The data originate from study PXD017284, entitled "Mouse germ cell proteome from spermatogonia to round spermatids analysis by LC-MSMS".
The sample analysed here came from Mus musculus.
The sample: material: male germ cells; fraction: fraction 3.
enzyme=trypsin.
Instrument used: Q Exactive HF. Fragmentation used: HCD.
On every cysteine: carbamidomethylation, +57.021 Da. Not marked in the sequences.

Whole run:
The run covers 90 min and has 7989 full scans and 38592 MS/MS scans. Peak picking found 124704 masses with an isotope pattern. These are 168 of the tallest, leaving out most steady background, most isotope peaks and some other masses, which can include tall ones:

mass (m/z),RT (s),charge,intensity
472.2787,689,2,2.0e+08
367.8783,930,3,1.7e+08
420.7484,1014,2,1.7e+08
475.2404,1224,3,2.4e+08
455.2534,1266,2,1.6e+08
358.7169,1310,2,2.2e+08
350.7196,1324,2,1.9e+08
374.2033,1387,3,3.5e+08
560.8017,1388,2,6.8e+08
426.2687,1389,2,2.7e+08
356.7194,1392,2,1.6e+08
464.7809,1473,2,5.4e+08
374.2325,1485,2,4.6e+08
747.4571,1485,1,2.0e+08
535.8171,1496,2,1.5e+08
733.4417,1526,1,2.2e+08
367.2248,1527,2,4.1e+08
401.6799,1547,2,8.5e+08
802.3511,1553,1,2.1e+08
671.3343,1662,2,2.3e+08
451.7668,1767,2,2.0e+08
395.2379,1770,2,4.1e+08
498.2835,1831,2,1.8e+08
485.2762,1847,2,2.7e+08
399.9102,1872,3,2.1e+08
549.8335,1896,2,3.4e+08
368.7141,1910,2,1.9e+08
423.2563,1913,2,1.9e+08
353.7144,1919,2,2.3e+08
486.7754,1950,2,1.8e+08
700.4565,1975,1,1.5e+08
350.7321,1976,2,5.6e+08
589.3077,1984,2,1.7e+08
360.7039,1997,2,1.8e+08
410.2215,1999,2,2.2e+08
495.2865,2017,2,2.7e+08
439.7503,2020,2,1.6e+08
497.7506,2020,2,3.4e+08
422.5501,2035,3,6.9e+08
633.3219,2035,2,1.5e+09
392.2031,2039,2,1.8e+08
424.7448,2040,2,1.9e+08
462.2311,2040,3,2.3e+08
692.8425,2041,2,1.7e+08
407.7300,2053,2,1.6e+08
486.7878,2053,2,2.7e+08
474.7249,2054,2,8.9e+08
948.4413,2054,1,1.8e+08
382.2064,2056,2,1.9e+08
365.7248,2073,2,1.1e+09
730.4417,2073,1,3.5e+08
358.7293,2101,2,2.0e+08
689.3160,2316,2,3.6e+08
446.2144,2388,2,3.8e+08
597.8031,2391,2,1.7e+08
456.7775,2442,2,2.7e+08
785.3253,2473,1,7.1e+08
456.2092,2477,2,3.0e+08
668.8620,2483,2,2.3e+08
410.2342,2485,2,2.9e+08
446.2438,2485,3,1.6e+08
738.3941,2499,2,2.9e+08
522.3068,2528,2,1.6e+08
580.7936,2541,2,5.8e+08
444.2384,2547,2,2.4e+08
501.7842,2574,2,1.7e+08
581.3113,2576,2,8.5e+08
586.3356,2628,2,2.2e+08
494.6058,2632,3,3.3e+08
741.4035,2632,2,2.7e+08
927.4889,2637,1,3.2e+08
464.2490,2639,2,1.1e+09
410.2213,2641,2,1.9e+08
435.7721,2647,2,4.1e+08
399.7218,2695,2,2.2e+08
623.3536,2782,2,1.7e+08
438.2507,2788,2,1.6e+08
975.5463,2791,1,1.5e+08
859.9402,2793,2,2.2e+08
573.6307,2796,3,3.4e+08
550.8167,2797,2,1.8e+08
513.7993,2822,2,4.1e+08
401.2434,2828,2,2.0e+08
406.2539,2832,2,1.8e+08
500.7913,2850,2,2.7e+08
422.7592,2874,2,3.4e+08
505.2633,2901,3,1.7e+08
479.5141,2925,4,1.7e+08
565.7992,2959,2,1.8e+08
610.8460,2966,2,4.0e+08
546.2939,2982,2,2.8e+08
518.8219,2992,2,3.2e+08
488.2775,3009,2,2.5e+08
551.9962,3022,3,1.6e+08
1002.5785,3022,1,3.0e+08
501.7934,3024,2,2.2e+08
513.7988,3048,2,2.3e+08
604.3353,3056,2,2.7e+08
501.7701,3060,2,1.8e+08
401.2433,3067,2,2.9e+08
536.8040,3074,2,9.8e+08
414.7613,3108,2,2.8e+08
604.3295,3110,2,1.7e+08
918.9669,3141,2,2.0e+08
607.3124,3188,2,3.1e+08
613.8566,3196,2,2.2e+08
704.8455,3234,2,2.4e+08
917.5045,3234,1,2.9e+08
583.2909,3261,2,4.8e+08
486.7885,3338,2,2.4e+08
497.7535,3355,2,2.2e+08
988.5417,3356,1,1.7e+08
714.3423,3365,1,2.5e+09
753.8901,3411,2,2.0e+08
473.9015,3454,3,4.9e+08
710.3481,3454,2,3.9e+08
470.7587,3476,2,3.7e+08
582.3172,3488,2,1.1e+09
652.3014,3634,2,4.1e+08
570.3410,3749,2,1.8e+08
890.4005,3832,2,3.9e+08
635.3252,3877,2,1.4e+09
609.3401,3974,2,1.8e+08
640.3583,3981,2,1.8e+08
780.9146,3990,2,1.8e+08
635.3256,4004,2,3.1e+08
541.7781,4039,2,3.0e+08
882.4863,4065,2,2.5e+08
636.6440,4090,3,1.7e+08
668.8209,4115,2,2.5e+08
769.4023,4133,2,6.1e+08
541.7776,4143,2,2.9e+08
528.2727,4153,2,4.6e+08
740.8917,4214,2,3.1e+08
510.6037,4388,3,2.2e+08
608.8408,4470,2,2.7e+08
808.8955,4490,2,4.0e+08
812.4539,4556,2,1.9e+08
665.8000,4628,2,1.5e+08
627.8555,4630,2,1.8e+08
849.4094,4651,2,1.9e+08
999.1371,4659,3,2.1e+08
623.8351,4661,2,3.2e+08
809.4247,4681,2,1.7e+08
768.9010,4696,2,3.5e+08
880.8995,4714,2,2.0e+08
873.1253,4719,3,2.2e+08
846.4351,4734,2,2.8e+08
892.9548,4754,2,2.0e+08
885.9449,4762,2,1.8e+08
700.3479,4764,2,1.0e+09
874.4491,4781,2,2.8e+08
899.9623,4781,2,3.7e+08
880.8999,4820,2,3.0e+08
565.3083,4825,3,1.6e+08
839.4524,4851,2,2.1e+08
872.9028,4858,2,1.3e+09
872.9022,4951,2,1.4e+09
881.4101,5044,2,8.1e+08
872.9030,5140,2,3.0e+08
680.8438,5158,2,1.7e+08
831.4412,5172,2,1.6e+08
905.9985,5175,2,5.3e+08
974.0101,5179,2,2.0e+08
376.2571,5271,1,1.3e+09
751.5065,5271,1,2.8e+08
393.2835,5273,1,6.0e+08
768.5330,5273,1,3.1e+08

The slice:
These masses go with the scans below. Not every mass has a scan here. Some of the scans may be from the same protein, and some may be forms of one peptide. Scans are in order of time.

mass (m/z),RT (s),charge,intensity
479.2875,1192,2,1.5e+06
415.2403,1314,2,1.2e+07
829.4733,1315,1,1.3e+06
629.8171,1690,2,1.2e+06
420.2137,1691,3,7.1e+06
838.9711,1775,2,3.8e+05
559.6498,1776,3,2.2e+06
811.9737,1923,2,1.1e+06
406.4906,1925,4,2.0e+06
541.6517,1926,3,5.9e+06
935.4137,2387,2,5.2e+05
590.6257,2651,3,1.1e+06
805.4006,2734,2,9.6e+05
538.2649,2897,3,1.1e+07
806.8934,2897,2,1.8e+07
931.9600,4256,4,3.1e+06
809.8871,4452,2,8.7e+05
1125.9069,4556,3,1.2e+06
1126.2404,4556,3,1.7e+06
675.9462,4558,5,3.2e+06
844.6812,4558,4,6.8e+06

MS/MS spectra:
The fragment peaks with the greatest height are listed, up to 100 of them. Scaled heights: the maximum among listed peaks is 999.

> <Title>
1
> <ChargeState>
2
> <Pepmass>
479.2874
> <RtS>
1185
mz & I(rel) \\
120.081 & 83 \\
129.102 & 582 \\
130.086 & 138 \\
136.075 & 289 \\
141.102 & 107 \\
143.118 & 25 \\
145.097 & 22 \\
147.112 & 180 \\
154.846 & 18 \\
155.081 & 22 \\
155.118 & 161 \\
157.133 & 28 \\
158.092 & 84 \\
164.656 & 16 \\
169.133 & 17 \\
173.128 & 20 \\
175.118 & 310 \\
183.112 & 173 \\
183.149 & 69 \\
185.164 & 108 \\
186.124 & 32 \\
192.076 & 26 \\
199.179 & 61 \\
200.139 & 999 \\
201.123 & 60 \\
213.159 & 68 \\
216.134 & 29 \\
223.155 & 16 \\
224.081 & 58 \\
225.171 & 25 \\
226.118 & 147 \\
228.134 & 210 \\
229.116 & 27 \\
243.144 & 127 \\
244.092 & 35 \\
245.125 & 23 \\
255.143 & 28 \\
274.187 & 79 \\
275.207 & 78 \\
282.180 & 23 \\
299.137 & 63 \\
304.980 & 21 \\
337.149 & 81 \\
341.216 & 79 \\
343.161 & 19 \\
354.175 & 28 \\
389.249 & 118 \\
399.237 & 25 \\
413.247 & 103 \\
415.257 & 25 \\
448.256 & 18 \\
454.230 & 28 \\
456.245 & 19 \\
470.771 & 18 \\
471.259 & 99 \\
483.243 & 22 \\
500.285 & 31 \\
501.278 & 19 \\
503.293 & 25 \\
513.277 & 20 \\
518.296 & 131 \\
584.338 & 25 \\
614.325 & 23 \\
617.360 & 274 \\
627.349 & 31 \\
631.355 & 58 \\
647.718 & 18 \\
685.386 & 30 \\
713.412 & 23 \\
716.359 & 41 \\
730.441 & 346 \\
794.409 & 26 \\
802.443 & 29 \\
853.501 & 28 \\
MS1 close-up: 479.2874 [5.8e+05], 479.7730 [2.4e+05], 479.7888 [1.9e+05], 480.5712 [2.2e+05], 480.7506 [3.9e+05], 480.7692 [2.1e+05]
Assigned peaks: [(200.139, "a2"), (129.102, "y1-H2O"), (730.441, "y6"), (617.360, "y5"), (228.134, "b2"), (147.112, "y1"), (130.086, "y1-NH3"), (518.296, "y4"), (243.144, "NK internal"), (389.249, "y3"), (185.164, "LV-CO internal"), (471.259, "VENK internal"), (341.216, "b3"), (275.207, "y2"), (213.159, "LV internal"), (201.123, "VE-CO internal"), (244.092, "EN internal"), (500.285, "y4-H2O"), (229.116, "VE internal"), (713.412, "y6-NH3"), (343.161, "VEN internal"), (456.245, "LVEN internal"), (470.771, "parent-NH3++")]
Call: NLLVENKK
Estimated confidence: 0.99

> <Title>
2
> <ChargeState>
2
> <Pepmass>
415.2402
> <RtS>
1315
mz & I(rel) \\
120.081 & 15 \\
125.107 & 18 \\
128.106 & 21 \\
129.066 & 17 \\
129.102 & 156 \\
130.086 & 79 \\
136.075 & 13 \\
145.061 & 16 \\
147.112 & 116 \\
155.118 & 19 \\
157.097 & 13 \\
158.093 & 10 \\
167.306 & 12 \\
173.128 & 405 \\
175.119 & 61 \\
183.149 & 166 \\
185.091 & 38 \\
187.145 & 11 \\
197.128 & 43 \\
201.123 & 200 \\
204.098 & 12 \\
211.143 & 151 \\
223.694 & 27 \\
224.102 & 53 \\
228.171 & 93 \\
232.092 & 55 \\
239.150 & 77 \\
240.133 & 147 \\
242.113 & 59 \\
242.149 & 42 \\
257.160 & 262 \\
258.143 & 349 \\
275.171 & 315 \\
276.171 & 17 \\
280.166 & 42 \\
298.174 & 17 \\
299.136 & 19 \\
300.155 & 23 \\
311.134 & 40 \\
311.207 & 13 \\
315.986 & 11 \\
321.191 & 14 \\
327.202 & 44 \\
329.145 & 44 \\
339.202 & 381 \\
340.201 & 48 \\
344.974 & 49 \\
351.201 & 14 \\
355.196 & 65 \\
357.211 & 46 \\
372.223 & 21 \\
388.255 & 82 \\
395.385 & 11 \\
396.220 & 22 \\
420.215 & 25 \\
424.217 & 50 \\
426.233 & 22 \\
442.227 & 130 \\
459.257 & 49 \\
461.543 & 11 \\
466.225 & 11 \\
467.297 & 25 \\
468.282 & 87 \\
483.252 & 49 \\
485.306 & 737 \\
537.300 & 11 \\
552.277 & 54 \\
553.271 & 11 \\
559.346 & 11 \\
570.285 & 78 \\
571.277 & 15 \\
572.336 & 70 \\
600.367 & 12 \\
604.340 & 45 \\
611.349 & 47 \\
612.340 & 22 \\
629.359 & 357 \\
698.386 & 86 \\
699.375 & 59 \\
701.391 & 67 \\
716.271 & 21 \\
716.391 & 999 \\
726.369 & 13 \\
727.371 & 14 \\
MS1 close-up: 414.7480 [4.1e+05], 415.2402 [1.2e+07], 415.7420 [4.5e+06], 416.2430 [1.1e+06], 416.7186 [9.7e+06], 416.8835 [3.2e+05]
Assigned peaks: [(716.391, "y7"), (485.306, "y4"), (173.128, "a2"), (339.202, "PLQ internal"), (629.359, "y6"), (258.143, "b3"), (275.171, "y2"), (257.160, "y2-H2O"), (201.123, "b2"), (183.149, "PL-CO internal"), (129.102, "y1-H2O"), (211.143, "PL internal"), (240.133, "b3-H2O"), (442.227, "b5"), (147.112, "y1"), (468.282, "y4-NH3"), (698.386, "y7-H2O"), (388.255, "y3"), (130.086, "y1-NH3"), (572.336, "y5"), (355.196, "GSPL internal"), (242.113, "GSP internal"), (232.092, "SGS internal"), (224.102, "GSP-H2O internal"), (424.217, "b5-H2O"), (611.349, "y6-H2O"), (329.145, "SGSP internal"), (242.149, "LQ internal"), (280.166, "SPL-H2O internal"), (185.091, "SP internal"), (467.297, "y4-H2O"), (426.233, "SPLQ internal"), (298.174, "SPL internal"), (145.061, "SG internal"), (157.097, "SP-CO internal"), (537.300, "b6-H2O")]
Call: ISGSPLQK
Estimated confidence: 0.99

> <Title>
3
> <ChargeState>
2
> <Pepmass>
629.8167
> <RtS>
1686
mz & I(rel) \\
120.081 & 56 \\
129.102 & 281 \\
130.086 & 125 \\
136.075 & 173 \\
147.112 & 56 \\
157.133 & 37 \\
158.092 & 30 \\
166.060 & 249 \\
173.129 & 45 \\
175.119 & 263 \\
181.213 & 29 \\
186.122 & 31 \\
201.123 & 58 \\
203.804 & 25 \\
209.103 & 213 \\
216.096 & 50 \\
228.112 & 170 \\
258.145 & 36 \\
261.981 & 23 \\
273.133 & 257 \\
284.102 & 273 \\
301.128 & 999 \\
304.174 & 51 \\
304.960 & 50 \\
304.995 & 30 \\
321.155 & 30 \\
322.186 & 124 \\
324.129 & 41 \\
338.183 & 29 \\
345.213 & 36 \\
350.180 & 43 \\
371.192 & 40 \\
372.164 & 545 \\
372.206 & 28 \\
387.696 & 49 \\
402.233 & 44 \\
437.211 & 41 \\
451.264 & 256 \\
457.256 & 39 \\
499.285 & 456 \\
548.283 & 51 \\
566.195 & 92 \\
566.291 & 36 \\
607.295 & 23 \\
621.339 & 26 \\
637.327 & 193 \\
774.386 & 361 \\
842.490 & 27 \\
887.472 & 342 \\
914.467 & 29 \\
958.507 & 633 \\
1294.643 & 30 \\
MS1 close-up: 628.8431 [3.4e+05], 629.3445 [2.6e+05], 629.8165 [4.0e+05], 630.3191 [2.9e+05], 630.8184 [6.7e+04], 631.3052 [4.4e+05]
Assigned peaks: [(301.128, "b2"), (958.507, "y8"), (372.164, "b3"), (774.386, "y6"), (887.472, "y7"), (175.119, "y1"), (273.133, "a2"), (451.264, "y3"), (209.103, "HA internal"), (637.327, "y5"), (136.075, "Imm-Y"), (322.186, "HAI internal"), (548.283, "y9++"), (387.696, "y6++"), (324.129, "HAD internal"), (437.211, "IHAD internal"), (566.291, "y4"), (158.092, "y1-NH3"), (321.155, "y2-NH3"), (338.183, "y2")]
Call: YHAIHADIYR
Estimated confidence: 0.99

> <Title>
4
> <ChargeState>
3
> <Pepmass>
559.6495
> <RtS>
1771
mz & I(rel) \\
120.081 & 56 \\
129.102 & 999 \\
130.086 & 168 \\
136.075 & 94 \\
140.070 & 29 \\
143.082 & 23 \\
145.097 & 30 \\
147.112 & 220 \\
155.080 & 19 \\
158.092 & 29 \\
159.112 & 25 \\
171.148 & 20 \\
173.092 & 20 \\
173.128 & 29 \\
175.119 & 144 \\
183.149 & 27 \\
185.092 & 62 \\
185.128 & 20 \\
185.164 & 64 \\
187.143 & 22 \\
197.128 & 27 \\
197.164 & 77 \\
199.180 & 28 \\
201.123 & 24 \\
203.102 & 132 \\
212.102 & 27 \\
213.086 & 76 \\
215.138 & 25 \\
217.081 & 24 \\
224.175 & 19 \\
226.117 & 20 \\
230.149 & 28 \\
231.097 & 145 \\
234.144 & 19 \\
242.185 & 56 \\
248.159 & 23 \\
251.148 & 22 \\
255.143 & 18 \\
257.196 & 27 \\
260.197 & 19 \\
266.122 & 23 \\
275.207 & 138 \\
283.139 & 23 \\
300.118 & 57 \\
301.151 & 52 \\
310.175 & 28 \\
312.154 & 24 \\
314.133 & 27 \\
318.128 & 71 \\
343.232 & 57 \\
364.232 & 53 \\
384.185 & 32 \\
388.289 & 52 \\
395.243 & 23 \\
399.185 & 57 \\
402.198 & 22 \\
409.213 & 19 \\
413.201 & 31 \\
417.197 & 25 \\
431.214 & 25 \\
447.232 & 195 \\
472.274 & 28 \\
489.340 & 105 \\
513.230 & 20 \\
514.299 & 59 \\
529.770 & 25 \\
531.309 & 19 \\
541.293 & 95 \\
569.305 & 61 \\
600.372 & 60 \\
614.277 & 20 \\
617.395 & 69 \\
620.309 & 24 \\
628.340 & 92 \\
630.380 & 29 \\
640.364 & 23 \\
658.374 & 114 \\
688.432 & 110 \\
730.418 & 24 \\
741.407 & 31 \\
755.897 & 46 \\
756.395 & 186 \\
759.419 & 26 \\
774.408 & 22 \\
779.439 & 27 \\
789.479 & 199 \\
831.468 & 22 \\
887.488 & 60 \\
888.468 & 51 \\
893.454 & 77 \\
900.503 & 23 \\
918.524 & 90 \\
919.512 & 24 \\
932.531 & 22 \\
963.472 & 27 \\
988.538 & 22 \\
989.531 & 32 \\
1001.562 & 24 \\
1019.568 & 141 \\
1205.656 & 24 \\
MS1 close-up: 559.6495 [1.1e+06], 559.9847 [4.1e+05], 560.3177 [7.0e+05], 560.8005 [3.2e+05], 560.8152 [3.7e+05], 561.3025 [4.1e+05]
Assigned peaks: [(129.102, "y1-H2O"), (147.112, "y1"), (789.479, "y7"), (130.086, "y1-NH3"), (1019.568, "y9"), (275.207, "y2"), (658.374, "b6"), (688.432, "y6"), (489.340, "y4"), (541.293, "b5-H2O"), (918.524, "y8"), (318.128, "TES internal"), (617.395, "y5"), (600.372, "y5-NH3"), (300.118, "TES-H2O internal"), (343.232, "b3"), (242.185, "b2"), (301.151, "TAQ internal"), (388.289, "y3"), (888.468, "b8"), (741.407, "b7-H2O"), (630.380, "a6"), (472.274, "b4"), (257.196, "y2-H2O"), (759.419, "b7"), (431.214, "ITES internal"), (417.197, "TESV internal"), (1001.562, "y9-H2O"), (1205.656, "y11"), (900.503, "y8-H2O"), (640.364, "b6-H2O"), (283.139, "TAQ-H2O internal"), (395.243, "y7++"), (402.198, "TAQT internal"), (224.175, "b2-H2O")]
Call: KITESVTETAQTIKK
Estimated confidence: 0.99

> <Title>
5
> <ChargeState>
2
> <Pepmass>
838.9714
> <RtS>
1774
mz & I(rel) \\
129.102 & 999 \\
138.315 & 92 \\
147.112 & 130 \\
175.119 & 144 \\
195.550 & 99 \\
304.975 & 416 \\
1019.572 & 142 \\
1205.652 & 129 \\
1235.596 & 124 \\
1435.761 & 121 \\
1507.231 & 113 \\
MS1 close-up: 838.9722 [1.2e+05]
Same neutral mass as scan 4, in a different charge state and at about the same time. Recurring here: scan 4's y1, y9 and y11.
Assigned peaks: [(129.102, "y1-H2O"), (1019.572, "y9"), (147.112, "y1"), (1205.652, "y11"), (1435.761, "y13")]
Call: KITESVTETAQTIKK
Estimated confidence: 0.90

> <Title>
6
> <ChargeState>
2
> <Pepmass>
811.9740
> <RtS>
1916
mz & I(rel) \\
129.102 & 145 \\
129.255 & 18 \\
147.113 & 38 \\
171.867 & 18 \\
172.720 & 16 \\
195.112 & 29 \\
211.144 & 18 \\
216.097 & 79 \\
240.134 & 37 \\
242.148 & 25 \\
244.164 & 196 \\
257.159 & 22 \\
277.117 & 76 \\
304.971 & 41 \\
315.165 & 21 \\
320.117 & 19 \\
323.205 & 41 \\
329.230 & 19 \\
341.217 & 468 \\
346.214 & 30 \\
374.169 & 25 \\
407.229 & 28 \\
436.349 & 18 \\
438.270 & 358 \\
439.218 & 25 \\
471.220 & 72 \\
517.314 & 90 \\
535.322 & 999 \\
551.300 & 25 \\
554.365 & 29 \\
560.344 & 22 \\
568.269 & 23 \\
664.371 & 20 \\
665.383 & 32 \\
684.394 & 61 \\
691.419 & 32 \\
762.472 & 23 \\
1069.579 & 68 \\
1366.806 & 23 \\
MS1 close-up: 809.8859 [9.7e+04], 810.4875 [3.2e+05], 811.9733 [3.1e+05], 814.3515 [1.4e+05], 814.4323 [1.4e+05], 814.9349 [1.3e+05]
Assigned peaks: [(244.164, "y2"), (129.102, "y1-H2O"), (1069.579, "y10"), (684.394, "y6"), (147.113, "y1"), (240.134, "b2-NH3"), (554.365, "b5"), (1366.806, "y13"), (257.159, "b2")]
Call: KQLALAEGKPIETPK
Estimated confidence: 0.90

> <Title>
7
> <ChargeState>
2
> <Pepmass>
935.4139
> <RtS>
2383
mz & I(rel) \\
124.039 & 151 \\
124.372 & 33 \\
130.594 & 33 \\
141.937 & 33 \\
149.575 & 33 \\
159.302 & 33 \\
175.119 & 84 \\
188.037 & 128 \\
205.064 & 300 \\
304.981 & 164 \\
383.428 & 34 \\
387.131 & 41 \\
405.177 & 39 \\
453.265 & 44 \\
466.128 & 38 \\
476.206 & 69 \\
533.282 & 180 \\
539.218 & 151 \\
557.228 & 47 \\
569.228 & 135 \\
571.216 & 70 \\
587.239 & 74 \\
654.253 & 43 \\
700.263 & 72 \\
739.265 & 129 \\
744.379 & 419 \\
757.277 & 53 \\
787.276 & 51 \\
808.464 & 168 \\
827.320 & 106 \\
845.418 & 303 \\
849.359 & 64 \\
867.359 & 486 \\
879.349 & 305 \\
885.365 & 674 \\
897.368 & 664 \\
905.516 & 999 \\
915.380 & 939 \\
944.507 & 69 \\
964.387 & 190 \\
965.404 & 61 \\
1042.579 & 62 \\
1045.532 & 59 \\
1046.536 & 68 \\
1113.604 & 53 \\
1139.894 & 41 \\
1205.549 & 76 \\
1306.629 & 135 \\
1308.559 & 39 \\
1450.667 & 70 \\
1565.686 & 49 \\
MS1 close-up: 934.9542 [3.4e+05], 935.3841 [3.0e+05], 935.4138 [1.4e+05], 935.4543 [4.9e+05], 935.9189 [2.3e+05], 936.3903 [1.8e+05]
Assigned peaks: no assignments
Call: none found

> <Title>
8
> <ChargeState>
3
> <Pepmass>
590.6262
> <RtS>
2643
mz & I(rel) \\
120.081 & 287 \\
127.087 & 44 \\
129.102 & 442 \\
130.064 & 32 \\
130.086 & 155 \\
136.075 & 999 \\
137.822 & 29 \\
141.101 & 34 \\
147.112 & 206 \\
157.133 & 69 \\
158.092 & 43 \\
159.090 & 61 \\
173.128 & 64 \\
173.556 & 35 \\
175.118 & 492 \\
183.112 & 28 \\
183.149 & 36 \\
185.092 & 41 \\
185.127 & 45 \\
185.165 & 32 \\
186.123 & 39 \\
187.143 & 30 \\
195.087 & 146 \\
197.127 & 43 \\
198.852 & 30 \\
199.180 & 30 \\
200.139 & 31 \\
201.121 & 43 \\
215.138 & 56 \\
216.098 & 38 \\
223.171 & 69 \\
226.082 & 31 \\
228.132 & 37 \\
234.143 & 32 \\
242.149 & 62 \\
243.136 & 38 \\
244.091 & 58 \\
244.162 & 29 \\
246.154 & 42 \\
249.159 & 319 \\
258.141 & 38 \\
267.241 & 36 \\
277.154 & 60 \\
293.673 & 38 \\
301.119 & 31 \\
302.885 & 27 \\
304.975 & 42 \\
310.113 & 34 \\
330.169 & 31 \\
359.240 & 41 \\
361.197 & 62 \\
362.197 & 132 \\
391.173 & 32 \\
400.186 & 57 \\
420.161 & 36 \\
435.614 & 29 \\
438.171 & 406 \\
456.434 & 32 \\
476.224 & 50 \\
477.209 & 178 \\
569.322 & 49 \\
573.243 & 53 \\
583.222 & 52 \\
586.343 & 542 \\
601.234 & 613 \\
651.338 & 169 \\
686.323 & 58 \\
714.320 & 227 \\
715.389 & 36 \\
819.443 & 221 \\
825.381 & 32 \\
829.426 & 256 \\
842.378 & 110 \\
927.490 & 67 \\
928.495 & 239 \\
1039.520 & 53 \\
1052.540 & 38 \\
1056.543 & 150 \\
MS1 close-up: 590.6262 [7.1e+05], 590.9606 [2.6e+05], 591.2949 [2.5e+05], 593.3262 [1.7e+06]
Assigned peaks: [(136.075, "Imm-Y"), (601.234, "b5"), (586.343, "y4"), (175.118, "y1"), (438.171, "b4"), (249.159, "YI-CO internal"), (829.426, "y6"), (928.495, "y7"), (714.320, "b6"), (1056.543, "y8"), (195.087, "b2"), (842.378, "b7"), (242.149, "IQ internal"), (159.090, "Imm-W"), (277.154, "YI internal"), (244.091, "N[Deamidated]Q internal"), (686.323, "a6"), (573.243, "a5"), (1039.520, "y8-NH3"), (583.222, "b5-H2O"), (569.322, "y4-NH3"), (158.092, "y1-NH3"), (216.098, "N[Deamidated]Q-CO internal"), (293.673, "y4++"), (228.132, "QV internal"), (715.389, "y5"), (420.161, "b4-H2O"), (310.113, "b3"), (301.119, "b5++"), (200.139, "QV-CO internal")]
Call: HGN[Deamidated]QYIQVNEPWKR
Estimated confidence: 0.98

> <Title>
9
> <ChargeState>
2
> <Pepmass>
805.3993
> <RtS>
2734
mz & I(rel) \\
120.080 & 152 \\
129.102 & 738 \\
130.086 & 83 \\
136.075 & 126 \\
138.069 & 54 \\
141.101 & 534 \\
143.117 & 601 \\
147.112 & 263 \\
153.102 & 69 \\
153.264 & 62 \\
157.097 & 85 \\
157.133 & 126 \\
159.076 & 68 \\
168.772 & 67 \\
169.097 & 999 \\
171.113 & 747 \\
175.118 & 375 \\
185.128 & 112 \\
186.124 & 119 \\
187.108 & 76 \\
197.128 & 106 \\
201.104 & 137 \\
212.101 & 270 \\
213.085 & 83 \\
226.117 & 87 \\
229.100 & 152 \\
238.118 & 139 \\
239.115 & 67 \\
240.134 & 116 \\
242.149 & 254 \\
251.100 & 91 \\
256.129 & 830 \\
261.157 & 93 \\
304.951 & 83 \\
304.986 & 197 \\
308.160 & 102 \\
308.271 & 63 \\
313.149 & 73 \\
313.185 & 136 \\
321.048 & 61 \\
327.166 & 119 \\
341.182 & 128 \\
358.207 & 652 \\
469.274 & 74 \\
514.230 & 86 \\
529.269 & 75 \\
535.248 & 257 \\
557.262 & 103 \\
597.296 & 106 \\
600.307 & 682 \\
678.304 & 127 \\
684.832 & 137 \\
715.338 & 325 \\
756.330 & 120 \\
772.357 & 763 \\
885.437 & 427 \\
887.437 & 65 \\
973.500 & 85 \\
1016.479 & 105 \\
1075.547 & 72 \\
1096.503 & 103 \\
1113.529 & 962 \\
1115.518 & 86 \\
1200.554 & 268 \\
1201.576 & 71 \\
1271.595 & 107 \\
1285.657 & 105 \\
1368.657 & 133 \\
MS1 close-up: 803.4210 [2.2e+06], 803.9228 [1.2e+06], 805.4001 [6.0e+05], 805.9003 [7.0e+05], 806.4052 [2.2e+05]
Assigned peaks: [(169.097, "AP internal"), (1113.529, "y11"), (256.129, "PAS internal"), (772.357, "y8"), (171.113, "b2"), (129.102, "y1-H2O"), (600.307, "y6"), (358.207, "y3"), (143.117, "a2"), (141.101, "AP-CO internal"), (885.437, "y9"), (715.338, "y7"), (212.101, "NP internal"), (1200.554, "y12"), (147.112, "y1"), (242.149, "b3"), (229.100, "PM internal"), (238.118, "PAS-H2O internal"), (201.104, "PM-CO internal"), (684.832, "y14++"), (1368.657, "y14"), (341.182, "y3-NH3"), (157.133, "IA-CO internal"), (327.166, "APAS internal"), (240.134, "APA internal"), (185.128, "IA internal"), (1271.595, "y13"), (1016.479, "y10"), (557.262, "y11++"), (1096.503, "y11-NH3"), (261.157, "y2"), (514.230, "PMLGN[Deamidated] internal"), (130.086, "y1-NH3"), (529.269, "y5"), (153.102, "b2-H2O"), (159.076, "AS internal")]
Call: GIAPASPMLGN[Deamidated]AGNPNK
Estimated confidence: 0.99

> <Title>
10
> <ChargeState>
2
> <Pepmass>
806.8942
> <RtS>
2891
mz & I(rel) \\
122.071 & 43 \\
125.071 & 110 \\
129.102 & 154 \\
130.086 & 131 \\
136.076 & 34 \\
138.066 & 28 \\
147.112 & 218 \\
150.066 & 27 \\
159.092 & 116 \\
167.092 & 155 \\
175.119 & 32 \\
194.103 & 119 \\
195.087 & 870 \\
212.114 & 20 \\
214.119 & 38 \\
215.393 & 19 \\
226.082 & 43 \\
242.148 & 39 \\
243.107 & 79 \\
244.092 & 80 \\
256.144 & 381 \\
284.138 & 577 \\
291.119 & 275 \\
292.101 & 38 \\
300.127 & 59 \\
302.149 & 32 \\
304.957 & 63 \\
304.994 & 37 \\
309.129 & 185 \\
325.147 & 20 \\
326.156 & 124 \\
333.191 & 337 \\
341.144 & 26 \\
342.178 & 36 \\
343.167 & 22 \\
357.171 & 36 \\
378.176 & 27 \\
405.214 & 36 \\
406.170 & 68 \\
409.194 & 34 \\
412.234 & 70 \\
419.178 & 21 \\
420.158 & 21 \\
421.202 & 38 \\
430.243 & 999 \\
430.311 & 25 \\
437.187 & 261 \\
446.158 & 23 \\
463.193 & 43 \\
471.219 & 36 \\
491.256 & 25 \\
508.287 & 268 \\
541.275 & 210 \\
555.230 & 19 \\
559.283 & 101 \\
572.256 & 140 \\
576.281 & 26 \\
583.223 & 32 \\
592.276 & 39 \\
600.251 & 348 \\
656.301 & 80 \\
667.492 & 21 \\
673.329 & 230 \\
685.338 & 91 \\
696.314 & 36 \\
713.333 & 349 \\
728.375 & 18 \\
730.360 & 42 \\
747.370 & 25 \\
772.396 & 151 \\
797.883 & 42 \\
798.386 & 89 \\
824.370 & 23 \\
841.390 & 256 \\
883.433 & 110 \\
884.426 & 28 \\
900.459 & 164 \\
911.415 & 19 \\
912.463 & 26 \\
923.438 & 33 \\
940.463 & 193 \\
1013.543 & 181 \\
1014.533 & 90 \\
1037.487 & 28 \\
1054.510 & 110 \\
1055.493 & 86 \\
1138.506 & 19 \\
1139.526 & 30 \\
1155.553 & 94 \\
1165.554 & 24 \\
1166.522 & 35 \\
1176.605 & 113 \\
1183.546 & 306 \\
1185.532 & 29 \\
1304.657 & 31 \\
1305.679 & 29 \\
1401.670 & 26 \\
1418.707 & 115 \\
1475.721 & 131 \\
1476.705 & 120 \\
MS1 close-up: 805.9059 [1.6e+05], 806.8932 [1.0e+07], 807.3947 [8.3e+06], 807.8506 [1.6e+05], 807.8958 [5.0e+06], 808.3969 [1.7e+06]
Assigned peaks: [(430.243, "y3"), (195.087, "b2"), (284.138, "PW internal"), (256.144, "PW-CO internal"), (713.333, "b6"), (600.251, "b5"), (333.191, "y2"), (1183.546, "b10"), (291.119, "b3-H2O"), (437.187, "b4"), (841.390, "b7"), (673.329, "y5"), (147.112, "y1"), (541.275, "y4-H2O"), (940.463, "b8"), (309.129, "b3"), (1013.543, "y8"), (900.459, "y7"), (167.092, "a2"), (129.102, "y1-H2O"), (772.396, "y6"), (572.256, "a5"), (1475.721, "y12"), (130.086, "y1-NH3"), (159.092, "Imm-W"), (1418.707, "y11"), (1176.605, "y9"), (883.433, "y7-NH3"), (1054.510, "b9"), (559.283, "y4"), (1155.553, "a10"), (685.338, "a6"), (798.386, "parent-NH3++"), (244.092, "NE internal"), (656.301, "y5-NH3"), (243.107, "NQ internal"), (412.234, "y3-H2O"), (406.170, "NQY internal"), (300.127, "GNQ internal"), (226.082, "NE-H2O internal"), (463.193, "GNQY internal"), (797.883, "parent-H2O++"), (592.276, "b10++"), (242.148, "IQ internal"), (214.119, "VN internal"), (292.101, "b3-NH3"), (421.202, "b7++"), (357.171, "b6++"), (342.178, "QVN internal"), (696.314, "b6-NH3"), (471.219, "QVNE internal"), (405.214, "QYI internal"), (1166.522, "b10-NH3"), (136.076, "Imm-Y"), (409.194, "a4"), (923.438, "b8-NH3"), (583.223, "b5-NH3"), (1304.657, "y10"), (1037.487, "b9-NH3"), (1401.670, "y11-NH3"), (912.463, "a8"), (341.144, "NEP internal"), (824.370, "b7-NH3"), (419.178, "b4-H2O"), (420.158, "b4-NH3")]
Call: HGNQYIQVNEPWK
Estimated confidence: 0.99

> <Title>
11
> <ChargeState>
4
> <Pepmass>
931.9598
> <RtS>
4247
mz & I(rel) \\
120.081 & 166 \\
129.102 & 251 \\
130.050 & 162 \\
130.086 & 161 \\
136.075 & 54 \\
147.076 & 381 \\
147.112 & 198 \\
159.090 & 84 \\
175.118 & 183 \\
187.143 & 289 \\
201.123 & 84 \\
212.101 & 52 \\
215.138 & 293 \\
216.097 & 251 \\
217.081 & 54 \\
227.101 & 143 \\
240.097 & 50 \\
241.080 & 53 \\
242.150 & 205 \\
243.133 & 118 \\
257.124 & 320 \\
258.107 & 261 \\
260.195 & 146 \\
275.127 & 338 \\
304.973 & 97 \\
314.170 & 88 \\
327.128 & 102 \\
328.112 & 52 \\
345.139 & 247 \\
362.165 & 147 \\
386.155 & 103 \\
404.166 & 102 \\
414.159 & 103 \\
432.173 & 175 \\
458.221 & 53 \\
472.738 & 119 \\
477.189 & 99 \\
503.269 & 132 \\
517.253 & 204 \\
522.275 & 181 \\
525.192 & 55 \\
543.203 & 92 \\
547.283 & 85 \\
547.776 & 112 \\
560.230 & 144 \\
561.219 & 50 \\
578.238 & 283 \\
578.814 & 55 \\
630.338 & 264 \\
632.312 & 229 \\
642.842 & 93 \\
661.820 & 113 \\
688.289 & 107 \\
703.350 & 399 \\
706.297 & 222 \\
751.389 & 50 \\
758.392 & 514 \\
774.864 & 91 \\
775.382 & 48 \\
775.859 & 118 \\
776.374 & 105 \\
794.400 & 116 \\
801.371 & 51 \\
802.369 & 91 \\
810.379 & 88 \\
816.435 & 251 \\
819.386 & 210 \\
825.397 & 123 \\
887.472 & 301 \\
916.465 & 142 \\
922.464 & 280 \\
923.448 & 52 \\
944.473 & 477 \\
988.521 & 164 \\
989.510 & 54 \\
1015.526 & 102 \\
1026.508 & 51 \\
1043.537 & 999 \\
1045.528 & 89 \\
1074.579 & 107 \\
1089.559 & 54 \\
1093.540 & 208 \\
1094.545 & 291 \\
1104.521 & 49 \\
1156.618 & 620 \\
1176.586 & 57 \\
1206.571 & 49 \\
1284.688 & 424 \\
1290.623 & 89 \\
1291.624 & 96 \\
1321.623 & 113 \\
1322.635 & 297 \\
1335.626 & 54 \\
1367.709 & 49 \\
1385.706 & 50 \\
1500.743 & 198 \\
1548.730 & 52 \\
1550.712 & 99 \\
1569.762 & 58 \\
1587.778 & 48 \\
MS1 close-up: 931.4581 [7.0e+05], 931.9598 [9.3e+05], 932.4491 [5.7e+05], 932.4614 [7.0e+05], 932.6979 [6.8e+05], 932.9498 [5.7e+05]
Assigned peaks: [(758.392, "b6"), (630.338, "b5"), (129.102, "y1-H2O"), (517.253, "b4"), (147.112, "y1"), (120.081, "Imm-F"), (130.086, "y1-NH3"), (260.195, "y2"), (916.465, "b8"), (1291.624, "b23-NH3++"), (1290.623, "b12"), (136.075, "Imm-Y"), (751.389, "y13++")]
Call: RMTQLQGTM[Oxidation]GLGNAIEYTIEN[Deamidated]IFESAPNPRDLK
Estimated confidence: 0.35
Not ruled out: RMTQLQGTM[Oxidation]GLGN[Deamidated]AIEYTIENIFESAPNPRDLK [0.35]; RMTQLQGTM[Oxidation]GLGNAIEYTIENIFESAPN[Deamidated]PRDLK [0.10]; RMTQLQGTM[Oxidation]GLGNAIEYTIENIFESAPNPRDLK with an M+1 precursor [0.05]

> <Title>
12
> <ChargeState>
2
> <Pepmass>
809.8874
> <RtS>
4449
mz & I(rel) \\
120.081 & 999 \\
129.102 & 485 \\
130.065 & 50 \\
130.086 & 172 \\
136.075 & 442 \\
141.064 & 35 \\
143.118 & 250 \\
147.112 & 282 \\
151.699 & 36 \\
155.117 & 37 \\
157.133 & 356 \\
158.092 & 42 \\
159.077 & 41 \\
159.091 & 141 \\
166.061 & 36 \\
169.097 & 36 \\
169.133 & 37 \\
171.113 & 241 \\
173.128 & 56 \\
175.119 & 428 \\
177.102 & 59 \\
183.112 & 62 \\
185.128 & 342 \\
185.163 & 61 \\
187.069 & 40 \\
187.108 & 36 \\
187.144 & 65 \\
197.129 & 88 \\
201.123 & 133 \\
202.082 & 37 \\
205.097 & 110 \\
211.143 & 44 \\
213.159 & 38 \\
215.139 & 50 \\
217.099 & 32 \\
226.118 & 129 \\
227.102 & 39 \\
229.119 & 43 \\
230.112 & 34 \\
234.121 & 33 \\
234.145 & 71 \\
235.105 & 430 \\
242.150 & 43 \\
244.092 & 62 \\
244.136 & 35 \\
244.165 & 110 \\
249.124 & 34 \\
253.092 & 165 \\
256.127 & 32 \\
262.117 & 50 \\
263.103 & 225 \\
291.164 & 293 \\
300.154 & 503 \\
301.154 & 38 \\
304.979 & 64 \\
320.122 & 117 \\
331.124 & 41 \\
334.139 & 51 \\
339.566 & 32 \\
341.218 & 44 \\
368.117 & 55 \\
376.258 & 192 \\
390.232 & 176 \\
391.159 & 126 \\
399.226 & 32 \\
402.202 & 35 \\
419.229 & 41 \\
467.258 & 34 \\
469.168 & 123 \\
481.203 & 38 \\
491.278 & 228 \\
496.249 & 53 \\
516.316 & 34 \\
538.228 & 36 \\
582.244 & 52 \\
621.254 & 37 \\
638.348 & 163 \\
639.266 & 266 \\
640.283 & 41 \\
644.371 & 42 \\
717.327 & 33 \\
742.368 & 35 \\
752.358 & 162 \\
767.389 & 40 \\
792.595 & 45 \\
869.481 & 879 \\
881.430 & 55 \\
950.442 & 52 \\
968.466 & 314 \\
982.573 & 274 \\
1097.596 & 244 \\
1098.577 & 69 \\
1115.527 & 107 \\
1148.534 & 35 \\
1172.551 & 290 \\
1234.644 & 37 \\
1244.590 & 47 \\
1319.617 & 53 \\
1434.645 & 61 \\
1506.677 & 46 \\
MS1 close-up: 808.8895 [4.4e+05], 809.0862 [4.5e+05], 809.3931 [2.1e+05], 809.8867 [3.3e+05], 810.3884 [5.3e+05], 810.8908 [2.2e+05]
Assigned peaks: [(120.081, "Imm-F"), (300.154, "b3"), (129.102, "y1-H2O"), (157.133, "a2"), (185.128, "b2"), (968.466, "y9"), (291.164, "y3"), (1172.551, "y11"), (147.112, "y1"), (491.278, "y5"), (390.232, "y4"), (130.086, "y1-NH3"), (638.348, "y6"), (391.159, "NEF internal"), (320.122, "DFG internal"), (1115.527, "y10"), (234.145, "y2"), (1434.645, "y13"), (881.430, "y8"), (1319.617, "y12"), (950.442, "y9-H2O"), (334.139, "ADF internal"), (331.124, "SNE internal"), (767.389, "y7")]
Call: IADFGFSNEFTVGSK
Estimated confidence: 0.99

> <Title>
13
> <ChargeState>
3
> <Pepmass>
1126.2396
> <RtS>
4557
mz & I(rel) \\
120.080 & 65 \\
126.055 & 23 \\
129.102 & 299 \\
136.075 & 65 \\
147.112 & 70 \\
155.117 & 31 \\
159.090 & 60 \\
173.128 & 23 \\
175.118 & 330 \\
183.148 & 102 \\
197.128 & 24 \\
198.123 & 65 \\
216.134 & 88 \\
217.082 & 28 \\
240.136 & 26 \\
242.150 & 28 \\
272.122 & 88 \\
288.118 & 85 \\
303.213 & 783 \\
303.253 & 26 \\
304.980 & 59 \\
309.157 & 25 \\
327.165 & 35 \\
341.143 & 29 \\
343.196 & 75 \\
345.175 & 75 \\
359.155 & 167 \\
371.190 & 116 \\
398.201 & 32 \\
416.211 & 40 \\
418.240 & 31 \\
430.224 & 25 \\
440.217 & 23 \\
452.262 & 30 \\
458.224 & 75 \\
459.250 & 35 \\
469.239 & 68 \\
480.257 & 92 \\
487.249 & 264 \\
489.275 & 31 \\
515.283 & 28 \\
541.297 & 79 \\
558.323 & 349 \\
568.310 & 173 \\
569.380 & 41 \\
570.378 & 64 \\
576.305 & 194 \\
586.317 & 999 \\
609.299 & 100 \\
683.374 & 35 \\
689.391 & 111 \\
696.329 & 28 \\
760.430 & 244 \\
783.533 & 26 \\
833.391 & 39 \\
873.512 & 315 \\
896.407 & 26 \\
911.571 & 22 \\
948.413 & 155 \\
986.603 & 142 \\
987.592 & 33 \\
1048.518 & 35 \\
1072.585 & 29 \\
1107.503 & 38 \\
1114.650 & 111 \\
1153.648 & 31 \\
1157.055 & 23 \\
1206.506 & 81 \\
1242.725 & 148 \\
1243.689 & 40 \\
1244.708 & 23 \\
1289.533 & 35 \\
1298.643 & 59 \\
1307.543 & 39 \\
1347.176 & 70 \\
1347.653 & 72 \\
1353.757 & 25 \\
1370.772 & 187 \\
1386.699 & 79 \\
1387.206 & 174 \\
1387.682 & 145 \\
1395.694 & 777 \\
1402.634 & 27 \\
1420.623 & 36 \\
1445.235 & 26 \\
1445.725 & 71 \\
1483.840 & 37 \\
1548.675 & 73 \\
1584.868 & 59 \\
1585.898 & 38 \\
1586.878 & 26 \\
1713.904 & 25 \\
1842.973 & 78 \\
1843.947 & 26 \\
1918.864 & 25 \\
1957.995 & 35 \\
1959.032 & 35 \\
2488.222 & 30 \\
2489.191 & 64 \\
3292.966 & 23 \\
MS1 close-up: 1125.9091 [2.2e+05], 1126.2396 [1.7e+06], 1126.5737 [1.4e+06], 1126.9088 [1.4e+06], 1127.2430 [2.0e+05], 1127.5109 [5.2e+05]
Assigned peaks: [(586.317, "b6"), (303.213, "y2"), (1395.694, "y24++"), (558.323, "a6"), (175.118, "y1"), (873.512, "y8"), (487.249, "b5"), (760.430, "y7"), (576.305, "y5"), (1370.772, "y12"), (1387.206, "y24-NH3++"), (568.310, "b6-H2O"), (359.155, "SEAA internal"), (1242.725, "y11"), (986.603, "y9"), (371.190, "EAAV internal"), (689.391, "y6"), (1114.650, "y10"), (609.299, "PPWVE internal"), (480.257, "VPPW internal"), (272.122, "EAA internal"), (216.134, "b2"), (288.118, "SEA internal"), (1386.699, "y24-H2O++"), (1842.973, "y16"), (343.196, "TIQ internal"), (345.175, "b3"), (1445.725, "y25++ 13C"), (1347.176, "y23++"), (469.239, "b5-H2O"), (198.123, "b2-H2O"), (159.090, "Imm-W"), (1298.643, "y22++"), (416.211, "b4"), (1483.840, "y13"), (327.165, "b3-H2O"), (1957.995, "y17"), (683.374, "b7"), (398.201, "b4-H2O"), (418.240, "y3"), (489.275, "y4"), (242.150, "IQ internal"), (696.329, "PPWVES internal"), (217.082, "SE internal"), (896.407, "b16++"), (1445.235, "y25++"), (1353.757, "y12-NH3"), (197.128, "VP internal")]
Call: KSEAAVPPWVESHDEETIQQQILALSADKR with an M+1 precursor
Estimated confidence: 0.99

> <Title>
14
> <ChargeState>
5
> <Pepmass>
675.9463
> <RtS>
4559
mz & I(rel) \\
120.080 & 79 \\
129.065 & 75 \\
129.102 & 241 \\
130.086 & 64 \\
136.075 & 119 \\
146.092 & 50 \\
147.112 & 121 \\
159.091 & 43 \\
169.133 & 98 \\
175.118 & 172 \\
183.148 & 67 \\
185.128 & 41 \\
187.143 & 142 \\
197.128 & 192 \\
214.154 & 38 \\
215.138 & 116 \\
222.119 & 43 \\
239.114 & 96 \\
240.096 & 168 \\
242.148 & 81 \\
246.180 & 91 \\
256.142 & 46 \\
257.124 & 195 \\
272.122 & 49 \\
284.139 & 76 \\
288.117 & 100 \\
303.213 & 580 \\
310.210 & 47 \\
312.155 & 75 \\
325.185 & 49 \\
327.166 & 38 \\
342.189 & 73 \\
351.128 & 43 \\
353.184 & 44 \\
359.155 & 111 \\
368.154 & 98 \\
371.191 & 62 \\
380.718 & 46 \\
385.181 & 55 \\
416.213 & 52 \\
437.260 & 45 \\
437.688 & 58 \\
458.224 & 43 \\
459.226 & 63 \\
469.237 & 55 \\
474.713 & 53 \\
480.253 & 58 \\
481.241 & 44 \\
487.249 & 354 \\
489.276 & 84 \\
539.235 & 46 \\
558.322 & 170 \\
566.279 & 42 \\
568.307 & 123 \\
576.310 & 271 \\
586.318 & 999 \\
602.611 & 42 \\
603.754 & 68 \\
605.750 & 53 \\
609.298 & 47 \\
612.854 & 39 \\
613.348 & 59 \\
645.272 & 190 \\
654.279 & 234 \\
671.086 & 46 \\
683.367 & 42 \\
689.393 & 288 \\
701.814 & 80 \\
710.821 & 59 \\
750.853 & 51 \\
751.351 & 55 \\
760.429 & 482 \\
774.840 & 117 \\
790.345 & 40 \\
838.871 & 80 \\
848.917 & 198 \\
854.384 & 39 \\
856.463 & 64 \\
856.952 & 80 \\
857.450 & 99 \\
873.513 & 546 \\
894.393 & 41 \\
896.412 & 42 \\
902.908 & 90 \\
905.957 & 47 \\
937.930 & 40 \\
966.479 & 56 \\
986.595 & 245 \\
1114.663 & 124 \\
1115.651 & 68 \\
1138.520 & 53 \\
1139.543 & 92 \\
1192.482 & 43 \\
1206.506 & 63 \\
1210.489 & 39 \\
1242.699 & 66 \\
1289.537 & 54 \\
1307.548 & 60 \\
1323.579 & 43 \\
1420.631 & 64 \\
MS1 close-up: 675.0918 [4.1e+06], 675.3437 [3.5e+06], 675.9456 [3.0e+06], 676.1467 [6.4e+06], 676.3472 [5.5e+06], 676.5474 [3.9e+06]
Assigned peaks: [(586.318, "b6"), (303.213, "y2"), (873.513, "y8"), (760.429, "y7"), (487.249, "b5"), (689.393, "y6"), (576.310, "y5"), (986.595, "y9"), (257.124, "QQ internal"), (197.128, "VP internal"), (175.118, "y1"), (558.322, "a6"), (187.143, "TI-CO internal"), (1114.663, "y10"), (568.307, "b6-H2O"), (215.138, "TI internal"), (359.155, "SEAA internal"), (288.117, "SEA internal"), (169.133, "VP-CO internal"), (489.276, "y4"), (242.148, "IQ internal"), (284.139, "PW internal"), (342.189, "b7++"), (371.191, "EAAV internal"), (613.348, "y11-NH3++"), (469.237, "b5-H2O"), (385.181, "QQQ internal"), (416.213, "b4"), (272.122, "EAA internal"), (609.298, "PPWVE internal"), (380.718, "y7++"), (256.142, "PW-CO internal"), (437.260, "y8++"), (159.091, "Imm-W"), (683.367, "b7"), (896.412, "b16++"), (185.128, "LA internal"), (937.930, "b17-H2O++"), (612.854, "y11-H2O++"), (327.166, "b3-H2O"), (214.154, "IQ-CO internal")]
Call: KSEAAVPPWVESHDEETIQQQILALSADKR
Estimated confidence: 0.99

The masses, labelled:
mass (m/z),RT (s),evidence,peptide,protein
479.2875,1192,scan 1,NLLVENKK,Prpf18
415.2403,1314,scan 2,ISGSPLQK,Mphosph10
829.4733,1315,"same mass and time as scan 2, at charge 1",ISGSPLQK,Mphosph10
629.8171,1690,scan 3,YHAIHADIYR,Mars1
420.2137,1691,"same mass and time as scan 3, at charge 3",YHAIHADIYR,Mars1
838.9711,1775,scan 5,KITESVTETAQTIKK,Syap1
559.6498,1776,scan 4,KITESVTETAQTIKK,Syap1
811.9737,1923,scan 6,KQLALAEGKPIETPK,Mars1
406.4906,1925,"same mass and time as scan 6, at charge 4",KQLALAEGKPIETPK,Mars1
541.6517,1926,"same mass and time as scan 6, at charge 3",KQLALAEGKPIETPK,Mars1
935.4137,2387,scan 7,not assigned,-
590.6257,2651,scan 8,HGN[Deamidated]QYIQVNEPWKR,Mars1
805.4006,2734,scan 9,GIAPASPMLGN[Deamidated]AGNPNK,Mark3
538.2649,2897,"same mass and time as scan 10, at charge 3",HGNQYIQVNEPWK,Mars1
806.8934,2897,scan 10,HGNQYIQVNEPWK,Mars1
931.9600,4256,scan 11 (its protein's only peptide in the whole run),RMTQLQGTM[Oxidation]GLGNAIEYTIEN[Deamidated]IFESAPNPRDLK (uncertain),Col6a3 (rests on one peptide)
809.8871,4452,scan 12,IADFGFSNEFTVGSK,Mark3
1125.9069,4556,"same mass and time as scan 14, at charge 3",KSEAAVPPWVESHDEETIQQQILALSADKR,Syap1
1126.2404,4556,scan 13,KSEAAVPPWVESHDEETIQQQILALSADKR with an M+1 precursor,Syap1
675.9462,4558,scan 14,KSEAAVPPWVESHDEETIQQQILALSADKR,Syap1
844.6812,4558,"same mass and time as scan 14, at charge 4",KSEAAVPPWVESHDEETIQQQILALSADKR,Syap1

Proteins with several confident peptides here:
- Scans 3, 6, 8 and 10: 4 peptides of Methionine--tRNA ligase, cytoplasmic (Mars1, Q68FL6). These scans cover residues 338-347, 716-729 and 883-897 of its 902 residues.
- Scans 4, 5, 13 and 14: 2 peptides of Synapse-associated protein 1 (Syap1, Q9D5V6). These scans cover residues 85-99 and 133-162 of its 365 residues.
- Scans 9 and 12: 2 peptides of MAP/microtubule affinity-regulating kinase 3 (Mark3, Q03141). These scans cover residues 194-208 and 464-480 of its 753 residues.